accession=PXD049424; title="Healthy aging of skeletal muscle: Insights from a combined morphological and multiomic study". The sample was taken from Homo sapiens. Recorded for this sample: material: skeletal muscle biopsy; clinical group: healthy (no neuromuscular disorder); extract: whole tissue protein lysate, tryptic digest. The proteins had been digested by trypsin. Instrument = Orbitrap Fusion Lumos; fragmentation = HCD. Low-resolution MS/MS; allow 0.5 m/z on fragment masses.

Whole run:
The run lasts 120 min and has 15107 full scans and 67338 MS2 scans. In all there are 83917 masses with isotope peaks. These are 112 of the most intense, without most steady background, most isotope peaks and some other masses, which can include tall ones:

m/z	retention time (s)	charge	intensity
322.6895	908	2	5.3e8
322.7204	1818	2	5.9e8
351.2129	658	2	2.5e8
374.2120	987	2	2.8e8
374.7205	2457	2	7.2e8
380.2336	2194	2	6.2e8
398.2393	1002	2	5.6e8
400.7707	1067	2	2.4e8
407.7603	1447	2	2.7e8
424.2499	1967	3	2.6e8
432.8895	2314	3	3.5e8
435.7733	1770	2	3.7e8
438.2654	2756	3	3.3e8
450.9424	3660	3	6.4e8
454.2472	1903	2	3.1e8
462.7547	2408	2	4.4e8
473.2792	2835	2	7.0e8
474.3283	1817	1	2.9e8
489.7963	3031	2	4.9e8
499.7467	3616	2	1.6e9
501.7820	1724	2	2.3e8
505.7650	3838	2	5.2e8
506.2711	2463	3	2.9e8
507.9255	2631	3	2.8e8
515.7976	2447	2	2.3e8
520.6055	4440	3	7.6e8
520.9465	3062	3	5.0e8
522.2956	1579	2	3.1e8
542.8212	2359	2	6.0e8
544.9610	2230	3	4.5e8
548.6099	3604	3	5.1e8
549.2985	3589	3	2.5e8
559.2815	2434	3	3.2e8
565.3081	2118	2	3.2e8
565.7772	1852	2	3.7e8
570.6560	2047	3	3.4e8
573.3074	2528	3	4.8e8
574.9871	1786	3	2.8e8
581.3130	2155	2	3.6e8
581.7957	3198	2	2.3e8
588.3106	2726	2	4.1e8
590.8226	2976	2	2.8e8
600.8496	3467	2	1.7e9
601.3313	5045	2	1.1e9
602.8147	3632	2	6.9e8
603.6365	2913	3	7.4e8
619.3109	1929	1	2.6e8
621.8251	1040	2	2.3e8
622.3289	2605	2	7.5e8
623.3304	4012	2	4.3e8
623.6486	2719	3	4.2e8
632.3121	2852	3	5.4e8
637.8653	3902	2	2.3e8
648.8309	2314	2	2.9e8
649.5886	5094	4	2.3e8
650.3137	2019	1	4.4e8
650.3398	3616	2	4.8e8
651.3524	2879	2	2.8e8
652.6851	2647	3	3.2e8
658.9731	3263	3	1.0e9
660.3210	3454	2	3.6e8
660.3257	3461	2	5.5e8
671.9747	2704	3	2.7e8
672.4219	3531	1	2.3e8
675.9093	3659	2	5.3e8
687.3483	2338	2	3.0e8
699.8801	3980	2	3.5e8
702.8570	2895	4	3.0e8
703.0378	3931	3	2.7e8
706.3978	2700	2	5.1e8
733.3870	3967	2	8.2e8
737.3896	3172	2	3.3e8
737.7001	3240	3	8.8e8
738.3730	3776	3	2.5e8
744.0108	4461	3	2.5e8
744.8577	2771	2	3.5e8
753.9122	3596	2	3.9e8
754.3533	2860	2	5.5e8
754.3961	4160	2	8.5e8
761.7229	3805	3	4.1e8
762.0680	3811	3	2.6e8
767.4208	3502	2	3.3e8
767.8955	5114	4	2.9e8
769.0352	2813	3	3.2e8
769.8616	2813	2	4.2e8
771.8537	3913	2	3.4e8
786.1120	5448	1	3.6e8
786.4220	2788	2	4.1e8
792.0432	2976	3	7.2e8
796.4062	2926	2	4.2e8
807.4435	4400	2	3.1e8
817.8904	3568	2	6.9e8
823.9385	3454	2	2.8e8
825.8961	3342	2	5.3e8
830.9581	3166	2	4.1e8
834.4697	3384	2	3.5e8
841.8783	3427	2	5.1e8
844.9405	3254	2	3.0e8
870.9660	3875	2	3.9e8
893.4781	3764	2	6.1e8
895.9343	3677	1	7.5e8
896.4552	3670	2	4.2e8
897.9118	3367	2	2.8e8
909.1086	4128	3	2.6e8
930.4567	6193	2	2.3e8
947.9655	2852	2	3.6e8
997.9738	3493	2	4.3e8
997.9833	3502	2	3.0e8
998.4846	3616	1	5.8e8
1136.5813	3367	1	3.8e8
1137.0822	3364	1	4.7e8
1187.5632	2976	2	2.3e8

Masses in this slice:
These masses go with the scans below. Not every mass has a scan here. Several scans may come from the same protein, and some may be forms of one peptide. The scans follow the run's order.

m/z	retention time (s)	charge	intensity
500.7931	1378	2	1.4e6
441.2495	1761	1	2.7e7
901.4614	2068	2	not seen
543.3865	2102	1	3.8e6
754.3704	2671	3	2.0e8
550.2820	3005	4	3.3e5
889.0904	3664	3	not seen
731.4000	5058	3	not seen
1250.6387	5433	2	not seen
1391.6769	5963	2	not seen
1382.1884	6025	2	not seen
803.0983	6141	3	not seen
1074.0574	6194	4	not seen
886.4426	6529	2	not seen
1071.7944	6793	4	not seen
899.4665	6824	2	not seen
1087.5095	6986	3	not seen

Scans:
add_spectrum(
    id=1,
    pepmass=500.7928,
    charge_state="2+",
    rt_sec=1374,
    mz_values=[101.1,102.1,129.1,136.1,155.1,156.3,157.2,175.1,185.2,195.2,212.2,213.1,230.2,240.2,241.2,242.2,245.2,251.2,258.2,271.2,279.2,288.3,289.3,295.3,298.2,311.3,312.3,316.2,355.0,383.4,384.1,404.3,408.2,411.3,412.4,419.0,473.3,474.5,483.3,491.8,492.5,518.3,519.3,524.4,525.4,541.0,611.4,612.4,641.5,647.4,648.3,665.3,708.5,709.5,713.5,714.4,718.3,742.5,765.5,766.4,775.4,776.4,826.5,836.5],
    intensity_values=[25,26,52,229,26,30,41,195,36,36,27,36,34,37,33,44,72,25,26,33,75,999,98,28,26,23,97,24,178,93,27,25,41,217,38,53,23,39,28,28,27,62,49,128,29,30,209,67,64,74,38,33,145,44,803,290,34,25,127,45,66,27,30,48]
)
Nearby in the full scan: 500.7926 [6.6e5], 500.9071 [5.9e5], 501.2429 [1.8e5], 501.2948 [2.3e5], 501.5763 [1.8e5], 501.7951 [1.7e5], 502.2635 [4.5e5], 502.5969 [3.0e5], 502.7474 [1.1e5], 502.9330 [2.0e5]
Annotated peaks: 288.3 (y2 +LR) | 713.5 (y6) | 175.1 (b2 or y1) | 714.4 (y6 isotope)
Best hit: SSLTNLPLR
Conf.: 0.85

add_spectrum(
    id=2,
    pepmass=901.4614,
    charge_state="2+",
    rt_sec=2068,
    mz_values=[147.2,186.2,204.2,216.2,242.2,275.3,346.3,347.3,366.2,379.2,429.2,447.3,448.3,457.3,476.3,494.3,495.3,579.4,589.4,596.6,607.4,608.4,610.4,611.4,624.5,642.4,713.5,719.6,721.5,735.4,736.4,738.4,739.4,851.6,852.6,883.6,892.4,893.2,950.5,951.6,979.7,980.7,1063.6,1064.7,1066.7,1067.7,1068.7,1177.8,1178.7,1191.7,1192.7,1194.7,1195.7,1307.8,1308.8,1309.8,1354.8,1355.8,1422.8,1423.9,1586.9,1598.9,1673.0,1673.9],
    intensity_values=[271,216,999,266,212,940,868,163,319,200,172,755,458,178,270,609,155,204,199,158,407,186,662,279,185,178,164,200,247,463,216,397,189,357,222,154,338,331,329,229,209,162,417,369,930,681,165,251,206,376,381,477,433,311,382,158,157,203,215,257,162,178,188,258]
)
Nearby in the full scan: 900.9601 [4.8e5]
Annotated peaks: no assignments
Best hit: no reliable match

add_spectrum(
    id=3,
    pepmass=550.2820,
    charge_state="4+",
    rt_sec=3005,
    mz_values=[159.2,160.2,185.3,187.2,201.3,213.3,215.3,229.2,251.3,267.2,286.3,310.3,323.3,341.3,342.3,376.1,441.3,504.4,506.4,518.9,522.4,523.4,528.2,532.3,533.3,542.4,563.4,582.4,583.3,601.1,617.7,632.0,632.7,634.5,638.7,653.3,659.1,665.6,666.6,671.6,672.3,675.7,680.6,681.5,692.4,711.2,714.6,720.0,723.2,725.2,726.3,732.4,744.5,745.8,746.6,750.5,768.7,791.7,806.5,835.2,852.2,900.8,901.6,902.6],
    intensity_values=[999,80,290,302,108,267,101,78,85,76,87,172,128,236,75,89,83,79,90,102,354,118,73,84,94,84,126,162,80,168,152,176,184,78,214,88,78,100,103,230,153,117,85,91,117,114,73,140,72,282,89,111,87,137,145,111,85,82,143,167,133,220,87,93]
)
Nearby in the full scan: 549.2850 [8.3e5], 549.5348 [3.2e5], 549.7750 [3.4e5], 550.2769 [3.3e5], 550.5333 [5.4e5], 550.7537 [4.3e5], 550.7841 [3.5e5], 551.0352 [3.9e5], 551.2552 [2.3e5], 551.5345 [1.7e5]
Annotated peaks: no assignments
Best hit: none found

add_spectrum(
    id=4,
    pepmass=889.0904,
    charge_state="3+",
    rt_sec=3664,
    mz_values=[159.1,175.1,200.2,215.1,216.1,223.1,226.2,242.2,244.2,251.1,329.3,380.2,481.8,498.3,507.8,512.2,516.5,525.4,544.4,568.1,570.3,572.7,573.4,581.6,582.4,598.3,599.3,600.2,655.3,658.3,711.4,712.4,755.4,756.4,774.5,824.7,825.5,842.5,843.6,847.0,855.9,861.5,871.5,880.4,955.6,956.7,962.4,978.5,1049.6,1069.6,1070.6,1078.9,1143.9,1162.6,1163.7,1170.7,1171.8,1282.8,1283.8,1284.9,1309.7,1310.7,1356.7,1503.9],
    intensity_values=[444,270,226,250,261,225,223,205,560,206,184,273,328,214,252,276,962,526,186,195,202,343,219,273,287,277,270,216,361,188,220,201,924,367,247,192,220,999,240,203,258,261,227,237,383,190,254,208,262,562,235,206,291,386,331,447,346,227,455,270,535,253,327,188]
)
Annotated peaks: 244.2 (y2 +PK) | 544.4 (y6) | 658.3 (y7 +N) | 755.4 (y8 +P) | 842.5 (y9 +S) | 955.6 (y10 +L) | 1069.6 (y11 +N) | 1170.7 (y12 +T) | 1356.7 (y13 +W) | 1503.9 (y14 +F) | 598.3 (b6) | 711.4 (b7 +I) | 825.5 (b8 +N) | 962.4 (b9 +H) | 481.8 (b9^2) | 1049.6 (b10 +S) | 525.4 (b10^2) | 1162.6 (b11 +I) | 1309.7 (b12 +F) | 655.3 (b12^2) | 855.9 (b15^2 +WTN) | 226.2 (y2-H2O) | 329.3 (b3-H2O) | 847.0 (b15-H2O^2) | 570.3 (a6) | 159.1 (Imm-W) | 756.4 (y8 isotope) | 843.6 (y9 isotope) | 956.7 (y10 isotope) | 1070.6 (y11 isotope) | 1163.7 (b11 isotope) | 1171.8 (y12 isotope) | 1310.7 (b12 isotope)
Best hit: [+27.9949]-FNGGGHINHSIFWTNLSPNGGGEPK
Conf.: 0.70

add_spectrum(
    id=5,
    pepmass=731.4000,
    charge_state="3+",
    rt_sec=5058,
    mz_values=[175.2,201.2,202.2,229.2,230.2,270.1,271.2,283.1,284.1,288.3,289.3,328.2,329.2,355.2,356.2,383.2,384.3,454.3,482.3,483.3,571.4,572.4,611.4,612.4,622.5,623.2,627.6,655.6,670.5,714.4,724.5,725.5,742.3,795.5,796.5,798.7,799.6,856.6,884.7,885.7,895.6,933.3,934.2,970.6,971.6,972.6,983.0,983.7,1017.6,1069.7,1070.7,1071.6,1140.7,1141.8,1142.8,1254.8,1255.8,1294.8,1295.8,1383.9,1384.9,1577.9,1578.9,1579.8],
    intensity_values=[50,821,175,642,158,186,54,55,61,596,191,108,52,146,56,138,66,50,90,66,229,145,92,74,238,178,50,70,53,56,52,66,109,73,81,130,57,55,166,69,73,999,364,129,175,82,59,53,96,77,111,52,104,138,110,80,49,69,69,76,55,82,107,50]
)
Annotated peaks: no assignments
Best hit: no confident match

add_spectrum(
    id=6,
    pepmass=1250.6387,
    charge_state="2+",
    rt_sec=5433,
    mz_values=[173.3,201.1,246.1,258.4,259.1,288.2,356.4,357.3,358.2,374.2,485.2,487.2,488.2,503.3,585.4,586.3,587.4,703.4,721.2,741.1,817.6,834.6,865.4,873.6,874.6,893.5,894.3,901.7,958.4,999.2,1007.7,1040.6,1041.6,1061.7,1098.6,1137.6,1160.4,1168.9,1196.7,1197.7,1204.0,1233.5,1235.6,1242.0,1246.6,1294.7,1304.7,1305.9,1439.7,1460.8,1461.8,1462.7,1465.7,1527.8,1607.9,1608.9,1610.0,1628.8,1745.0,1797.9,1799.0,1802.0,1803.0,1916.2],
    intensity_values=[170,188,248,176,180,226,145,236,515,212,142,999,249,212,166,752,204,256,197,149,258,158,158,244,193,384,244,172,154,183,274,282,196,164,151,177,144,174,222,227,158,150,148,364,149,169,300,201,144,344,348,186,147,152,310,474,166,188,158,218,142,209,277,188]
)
Annotated peaks: 246.1 (y2 +VK) | 374.2 (y3 +Q) | 503.3 (y4 +E) | 703.4 (y6 +SL) | 873.6 (y8 +GL) | 1061.7 (y10 +ST) | 1304.7 (y12 +NE) | 1460.8 (y14 +GV) | 1607.9 (y15 +F) | 1745.0 (y16 +H) | 1802.0 (y17 +G) | 901.7 (y17^2) | 958.4 (y18^2 +L) | 1007.7 (y19^2 +V) | 358.2 (b3 +[+27.9949]-TVE) | 487.2 (b4 +E) | 586.3 (b5 +V) | 893.5 (b8 +LGH) | 1040.6 (b9 +F) | 1196.7 (b11 +GV) | 1439.7 (b13 +NE) | 1797.9 (b17) | 357.3 (y3-NH3) | 485.2 (y4-H2O) | 201.1 (a2) | 865.4 (a8) | 1242.0 (precursor-H2O^2) | 488.2 (b4 isotope) | 587.4 (b5 isotope) | 894.3 (b8 isotope) | 1041.6 (b9 isotope) | 1305.9 (y12 isotope) | 1461.8 (y14 isotope) | 1799.0 (b17 isotope) | 1803.0 (y17 isotope)
Best hit: [+27.9949]-TVEEVLGHFGVNESTGLSLEQVK
Conf.: 0.85

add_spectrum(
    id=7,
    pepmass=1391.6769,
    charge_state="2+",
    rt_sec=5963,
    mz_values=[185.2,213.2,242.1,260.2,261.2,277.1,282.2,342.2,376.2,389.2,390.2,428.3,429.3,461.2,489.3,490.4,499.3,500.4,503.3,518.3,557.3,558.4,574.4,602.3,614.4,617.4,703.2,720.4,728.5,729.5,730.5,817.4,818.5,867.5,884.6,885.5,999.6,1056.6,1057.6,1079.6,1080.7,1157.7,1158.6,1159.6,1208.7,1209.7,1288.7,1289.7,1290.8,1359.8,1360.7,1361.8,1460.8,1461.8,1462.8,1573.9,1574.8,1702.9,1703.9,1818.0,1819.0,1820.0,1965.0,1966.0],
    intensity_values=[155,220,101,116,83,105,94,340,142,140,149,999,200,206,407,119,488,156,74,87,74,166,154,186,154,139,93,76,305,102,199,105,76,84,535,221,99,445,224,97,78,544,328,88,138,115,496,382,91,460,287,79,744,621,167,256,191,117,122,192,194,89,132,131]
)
Annotated peaks: 260.2 (y2 +LK) | 428.3 (y4 +PA) | 499.3 (y5 +A) | 614.4 (y6 +D) | 728.5 (y7 +N) | 884.6 (y9 +GV) | 999.6 (y10 +D) | 1056.6 (y11 +G) | 1157.7 (y12 +T) | 1288.7 (y13 +M) | 1359.8 (y14 +A) | 1460.8 (y15 +T) | 1573.9 (y16 +I) | 1702.9 (y17 +E) | 1818.0 (y18 +D) | 1965.0 (y19 +F) | 213.2 (b2 +IV) | 342.2 (b3 +E) | 489.3 (b4 +F) | 602.3 (b5 +L) | 730.5 (b6 +Q) | 817.4 (b7 +S) | 1079.6 (b9 +FD) | 1208.7 (b10 +E) | 867.5 (y9-NH3) | 185.2 (a2) | 574.4 (a5) | 429.3 (y4 isotope) | 490.4 (b4 isotope) | 500.4 (y5 isotope) | 729.5 (y7 isotope) | 885.5 (y9 isotope) | 1057.6 (y11 isotope) | 1080.7 (b9 isotope) | 1158.6 (y12 isotope) | 1209.7 (b10 isotope) | 1289.7 (y13 isotope) | 1360.7 (y14 isotope) | 1461.8 (y15 isotope) | 1574.8 (y16 isotope) | 1703.9 (y17 isotope) | 1819.0 (y18 isotope) | 1966.0 (y19 isotope)
Best hit: IVEFLQSFDEITAMTGDGVNDAPALK via the M+1 peak
Conf.: 0.75

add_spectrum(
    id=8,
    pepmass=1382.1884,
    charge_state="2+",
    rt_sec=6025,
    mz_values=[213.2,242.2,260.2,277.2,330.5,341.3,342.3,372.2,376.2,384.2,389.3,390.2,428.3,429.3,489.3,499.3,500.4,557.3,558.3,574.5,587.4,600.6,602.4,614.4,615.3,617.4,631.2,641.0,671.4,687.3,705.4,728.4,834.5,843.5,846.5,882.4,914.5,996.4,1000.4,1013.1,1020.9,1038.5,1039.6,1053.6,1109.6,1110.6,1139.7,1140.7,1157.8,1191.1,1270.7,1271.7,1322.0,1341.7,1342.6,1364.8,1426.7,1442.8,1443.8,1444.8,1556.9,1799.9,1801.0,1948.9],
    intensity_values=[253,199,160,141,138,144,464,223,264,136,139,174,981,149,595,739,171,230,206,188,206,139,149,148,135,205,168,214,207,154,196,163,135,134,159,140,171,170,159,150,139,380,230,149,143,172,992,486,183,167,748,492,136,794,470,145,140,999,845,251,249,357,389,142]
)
Annotated peaks: 260.2 (y2 +LK) | 428.3 (y4 +PA) | 499.3 (y5 +A) | 614.4 (y6 +D) | 728.4 (y7 +N) | 1038.5 (y11) | 1139.7 (y12 +T) | 1270.7 (y13 +M) | 1341.7 (y14 +A) | 671.4 (y14^2) | 1442.8 (y15 +T) | 1799.9 (y18 +DEI) | 213.2 (b2 +IV) | 342.3 (b3 +E) | 489.3 (b4 +F) | 602.4 (b5 +L) | 242.2 (y2-H2O) | 574.5 (a5) | 429.3 (y4 isotope) | 500.4 (y5 isotope) | 1039.6 (y11 isotope) | 1140.7 (y12 isotope) | 1271.7 (y13 isotope) | 1342.6 (y14 isotope) | 1443.8 (y15 isotope) | 1801.0 (y18 isotope)
Best hit: IVEFLQSFDEITAMTGD[-18.0106]GVNDAPALK
Conf.: 0.80

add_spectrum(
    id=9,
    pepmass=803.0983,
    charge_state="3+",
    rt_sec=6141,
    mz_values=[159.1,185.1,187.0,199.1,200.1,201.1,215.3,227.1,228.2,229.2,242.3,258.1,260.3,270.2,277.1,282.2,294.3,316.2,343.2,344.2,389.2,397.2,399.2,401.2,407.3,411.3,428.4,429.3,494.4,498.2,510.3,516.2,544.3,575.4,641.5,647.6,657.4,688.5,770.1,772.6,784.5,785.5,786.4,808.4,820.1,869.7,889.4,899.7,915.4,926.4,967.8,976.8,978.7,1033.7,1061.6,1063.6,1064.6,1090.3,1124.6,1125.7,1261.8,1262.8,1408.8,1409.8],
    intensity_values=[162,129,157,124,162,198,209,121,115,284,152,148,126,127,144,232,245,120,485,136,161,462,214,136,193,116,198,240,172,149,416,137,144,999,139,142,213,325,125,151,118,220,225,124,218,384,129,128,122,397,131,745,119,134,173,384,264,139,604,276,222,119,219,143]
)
Annotated peaks: 260.3 (y2 +LK) | 407.3 (y3 +F) | 494.4 (y4 +S) | 1124.6 (y9) | 1261.8 (y10 +H) | 1408.8 (y11 +F) | 820.1 (y13^2 +MV) | 869.7 (y14^2 +V) | 926.4 (y15^2 +L) | 976.8 (y16^2 +T) | 1090.3 (y18^2 +NI) | 229.2 (b2 +LD) | 343.2 (b3 +N) | 242.3 (y2-H2O) | 967.8 (y16-H2O^2) | 201.1 (a2) | 428.4 (a4) | 1125.7 (y9 isotope) | 1262.8 (y10 isotope) | 1409.8 (y11 isotope)
Best hit: LDNITLVMVFHPQYLESFLK
Conf.: 0.99

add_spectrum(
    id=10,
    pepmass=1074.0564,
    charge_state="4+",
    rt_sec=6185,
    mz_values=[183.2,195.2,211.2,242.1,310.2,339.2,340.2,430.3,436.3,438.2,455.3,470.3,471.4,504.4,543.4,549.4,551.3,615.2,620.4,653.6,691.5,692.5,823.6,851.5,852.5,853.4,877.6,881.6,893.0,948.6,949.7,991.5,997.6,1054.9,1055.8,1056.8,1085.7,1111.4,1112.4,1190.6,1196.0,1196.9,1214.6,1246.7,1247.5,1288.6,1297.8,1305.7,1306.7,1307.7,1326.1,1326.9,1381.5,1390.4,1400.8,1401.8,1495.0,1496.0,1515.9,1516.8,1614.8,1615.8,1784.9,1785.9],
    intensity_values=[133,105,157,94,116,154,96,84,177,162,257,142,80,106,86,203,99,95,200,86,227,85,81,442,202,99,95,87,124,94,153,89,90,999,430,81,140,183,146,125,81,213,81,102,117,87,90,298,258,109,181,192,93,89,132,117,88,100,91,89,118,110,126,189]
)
Annotated peaks: 310.2 (y2 +YK) | 438.2 (y3 +Q) | 551.3 (y4 +L) | 877.6 (y6 +YY) | 1085.7 (y8 +HA) | 543.4 (y8^2) | 1214.6 (y9 +E) | 1400.8 (y10 +W) | 1614.8 (y12 +DV) | 1784.9 (y14 +GI) | 949.7 (y15^2 +L) | 1054.9 (y17^2 +PL) | 1111.4 (y18^2 +I) | 1326.1 (y23^2) | 1495.0 (y26^2 +PLQ) | 195.2 (b2 +GH) | 436.3 (b4 +LQ) | 549.4 (b5 +I) | 620.4 (b6 +A) | 691.5 (b7 +A) | 851.5 (b8 +C[+57.0215]) | 1190.6 (b11 +PNQ) | 1305.7 (b12 +D) | 653.6 (b12^2) | 1515.9 (b14 +PL) | 948.6 (y7 or b9) | 692.5 (b7 isotope) | 852.5 (b8 isotope) | 1306.7 (b12 isotope) | 1401.8 (y10 isotope) | 1516.8 (b14 isotope) | 1615.8 (y12 isotope)
Best hit: GHLQIAAC[+57.0215]PNQDPLQGTTGLIPLLGIDVWEHAYYLQYK
Conf.: 0.99

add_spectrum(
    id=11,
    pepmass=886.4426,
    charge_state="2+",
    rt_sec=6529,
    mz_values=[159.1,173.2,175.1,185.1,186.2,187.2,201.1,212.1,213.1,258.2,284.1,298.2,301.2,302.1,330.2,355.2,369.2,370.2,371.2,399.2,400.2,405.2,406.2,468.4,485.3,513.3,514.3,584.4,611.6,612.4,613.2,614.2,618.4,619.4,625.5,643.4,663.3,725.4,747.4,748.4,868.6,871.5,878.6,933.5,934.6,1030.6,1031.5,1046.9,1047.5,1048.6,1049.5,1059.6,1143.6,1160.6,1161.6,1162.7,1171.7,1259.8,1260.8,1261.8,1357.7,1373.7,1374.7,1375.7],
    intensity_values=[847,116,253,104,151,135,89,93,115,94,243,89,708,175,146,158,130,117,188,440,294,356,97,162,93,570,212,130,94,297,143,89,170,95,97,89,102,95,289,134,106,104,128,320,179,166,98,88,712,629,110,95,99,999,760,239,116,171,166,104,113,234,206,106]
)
Annotated peaks: 175.1 (y1 +R) | 405.2 (y3 +TE) | 618.4 (y5 +NV) | 747.4 (y6 +E) | 933.5 (y7 +W) | 1047.5 (y8 +N) | 1160.6 (y9 +I) | 1259.8 (y10 +V) | 1373.7 (y11 +N) | 213.1 (b2 +[+27.9949]-AI) | 399.2 (b3 +W) | 513.3 (b4 +N) | 612.4 (b5 +V) | 725.4 (b6 +I) | 1143.6 (y9-NH3) | 185.1 (a2) | 371.2 (a3) | 485.3 (a4) | 584.4 (a5) | 159.1 (Imm-W) | 406.2 (y3 isotope) | 514.3 (b4 isotope) | 748.4 (y6 isotope) | 934.6 (y7 isotope) | 1161.6 (y9 isotope) | 1260.8 (y10 isotope) | 1374.7 (y11 isotope)
Best hit: [+27.9949]-AIWNVINWENVTER
Conf.: 0.85

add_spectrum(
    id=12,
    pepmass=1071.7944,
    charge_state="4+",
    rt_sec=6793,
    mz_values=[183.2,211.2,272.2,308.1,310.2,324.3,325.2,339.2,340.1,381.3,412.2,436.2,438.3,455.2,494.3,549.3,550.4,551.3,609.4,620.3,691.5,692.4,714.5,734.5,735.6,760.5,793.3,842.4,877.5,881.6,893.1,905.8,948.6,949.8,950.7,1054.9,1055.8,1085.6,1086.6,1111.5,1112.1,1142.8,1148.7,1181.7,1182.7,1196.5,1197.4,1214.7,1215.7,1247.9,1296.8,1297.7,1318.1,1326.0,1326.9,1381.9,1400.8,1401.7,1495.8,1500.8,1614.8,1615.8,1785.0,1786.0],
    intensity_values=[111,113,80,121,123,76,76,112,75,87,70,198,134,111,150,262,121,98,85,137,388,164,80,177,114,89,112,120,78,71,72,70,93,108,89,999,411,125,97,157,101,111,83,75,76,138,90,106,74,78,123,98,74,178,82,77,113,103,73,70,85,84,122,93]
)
Against scan 10, this peptide measures about 9.05 Da lighter. Recurring here: scan 10's y6, y8, y9, y10, y12, y14, y15^2 and y17^2. Moved by the same mass: that scan's b8 to 842.4, b11 to 1181.7.
Annotated peaks: 310.2 (y2 +YK) | 438.3 (y3 +Q) | 551.3 (y4 +L) | 714.5 (y5 +Y) | 877.5 (y6 +Y) | 948.6 (y7 +A) | 1085.6 (y8 +H) | 1214.7 (y9 +E) | 1400.8 (y10 +W) | 1614.8 (y12 +DV) | 1785.0 (y14 +GI) | 893.1 (y14^2) | 949.8 (y15^2 +L) | 1054.9 (y17^2 +PL) | 1148.7 (y30^3) | 308.1 (b3 +GHL) | 436.2 (b4 +Q) | 549.3 (b5 +I) | 620.3 (b6 +A) | 691.5 (b7 +A) | 842.4 (b8 +C[+47.9847]) | 1181.7 (b11 +PNQ) | 1196.5 (y20^2 or y9-H2O) | 1326.0 (y23^2 or b36^3) | 550.4 (b5 isotope) | 692.4 (b7 isotope) | 1086.6 (y8 isotope) | 1215.7 (y9 isotope) | 1401.7 (y10 isotope) | 1615.8 (y12 isotope)
Best hit: GHLQIAAC[+47.9847]PNQDPLQGTTGLIPLLGIDVWEHAYYLQYK
Conf.: 0.90

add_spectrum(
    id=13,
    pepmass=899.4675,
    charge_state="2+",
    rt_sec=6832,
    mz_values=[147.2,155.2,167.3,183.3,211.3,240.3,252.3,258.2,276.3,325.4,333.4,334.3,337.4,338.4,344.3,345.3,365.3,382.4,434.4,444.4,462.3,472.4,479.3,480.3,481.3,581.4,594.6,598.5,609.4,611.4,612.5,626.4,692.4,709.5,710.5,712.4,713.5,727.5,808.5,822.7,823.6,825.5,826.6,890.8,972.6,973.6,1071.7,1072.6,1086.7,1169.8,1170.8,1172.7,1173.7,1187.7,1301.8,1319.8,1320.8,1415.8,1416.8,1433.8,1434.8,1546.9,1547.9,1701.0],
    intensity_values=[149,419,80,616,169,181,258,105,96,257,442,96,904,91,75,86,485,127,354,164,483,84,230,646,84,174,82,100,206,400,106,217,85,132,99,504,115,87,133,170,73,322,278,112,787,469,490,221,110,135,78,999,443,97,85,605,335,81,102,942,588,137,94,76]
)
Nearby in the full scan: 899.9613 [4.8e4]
Annotated peaks: no assignments
Best hit: none found

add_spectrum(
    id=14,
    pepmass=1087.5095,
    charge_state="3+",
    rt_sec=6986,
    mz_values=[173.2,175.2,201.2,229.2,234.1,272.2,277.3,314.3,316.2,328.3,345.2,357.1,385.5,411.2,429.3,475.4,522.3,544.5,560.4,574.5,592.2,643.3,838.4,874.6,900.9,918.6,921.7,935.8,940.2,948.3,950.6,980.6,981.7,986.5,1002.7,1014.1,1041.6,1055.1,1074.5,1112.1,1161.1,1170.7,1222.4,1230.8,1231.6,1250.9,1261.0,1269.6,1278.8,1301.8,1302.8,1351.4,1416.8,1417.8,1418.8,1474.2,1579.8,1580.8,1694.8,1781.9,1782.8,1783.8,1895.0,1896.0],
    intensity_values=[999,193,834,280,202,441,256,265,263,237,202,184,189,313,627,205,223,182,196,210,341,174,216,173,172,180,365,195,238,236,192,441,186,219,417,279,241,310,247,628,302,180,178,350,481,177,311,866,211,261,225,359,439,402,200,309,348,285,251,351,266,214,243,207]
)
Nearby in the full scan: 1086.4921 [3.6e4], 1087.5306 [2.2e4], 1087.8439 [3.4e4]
Annotated peaks: 175.2 (y1 +R) | 272.2 (y2 +P) | 522.3 (y4 +HL) | 1231.6 (y10) | 948.3 (y16^2) | 1112.1 (y19^2 +LDV) | 1269.6 (y22^2 +SEV) | 1351.4 (y23^2 +Y) | 1416.8 (y24^2 +M) | 1474.2 (y25^2 +D) | 201.2 (b2 +SL) | 314.3 (b3 +I) | 429.3 (b4 +D) | 411.2 (b4-H2O) | 173.2 (a2)
Best hit: SLIDMYSEVLDVLSDYDASYNTQ[+0.9840]DHLPR
Conf.: 0.40
Close rivals: SLIDMYSEVLDVLSDYDASYN[+0.9840]TQDHLPR 0.40

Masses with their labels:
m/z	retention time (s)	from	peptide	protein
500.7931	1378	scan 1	SSLTNLPLR	OPA1
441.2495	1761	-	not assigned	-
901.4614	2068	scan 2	not assigned	-
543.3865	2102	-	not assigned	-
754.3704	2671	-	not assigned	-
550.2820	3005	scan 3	not assigned	-
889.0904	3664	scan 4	[+27.9949]-FNGGGHINHSIFWTNLSPNGGGEPK (uncertain)	SOD2, if the peptide is right
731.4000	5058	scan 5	not assigned	-
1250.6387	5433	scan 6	[+27.9949]-TVEEVLGHFGVNESTGLSLEQVK	ATP2A2
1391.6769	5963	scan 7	IVEFLQSFDEITAMTGDGVNDAPALK via the M+1 peak (uncertain)	ATP2A2, if the peptide is right
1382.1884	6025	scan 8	IVEFLQSFDEITAMTGD[-18.0106]GVNDAPALK (uncertain)	ATP2A2, if the peptide is right
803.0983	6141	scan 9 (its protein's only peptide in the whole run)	LDNITLVMVFHPQYLESFLK	SESN1 (rests on one peptide)
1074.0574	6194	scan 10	GHLQIAAC[+57.0215]PNQDPLQGTTGLIPLLGIDVWEHAYYLQYK	SOD2
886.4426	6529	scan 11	[+27.9949]-AIWNVINWENVTER	SOD2
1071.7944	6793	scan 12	GHLQIAAC[+47.9847]PNQDPLQGTTGLIPLLGIDVWEHAYYLQYK	SOD2
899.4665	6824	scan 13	not assigned	-
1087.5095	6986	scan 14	SLIDMYSEVLDVLSDYDASYNTQ[+0.9840]DHLPR (only a guess)	OPA1, if the peptide is right

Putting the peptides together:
- Scans 10, 11 and 12: 2 peptides of Superoxide dismutase [Mn], mitochondrial (SOD2, P04179). These scans cover residues 157-194 and 203-216 of its 222 residues. Scan 4 may belong here too.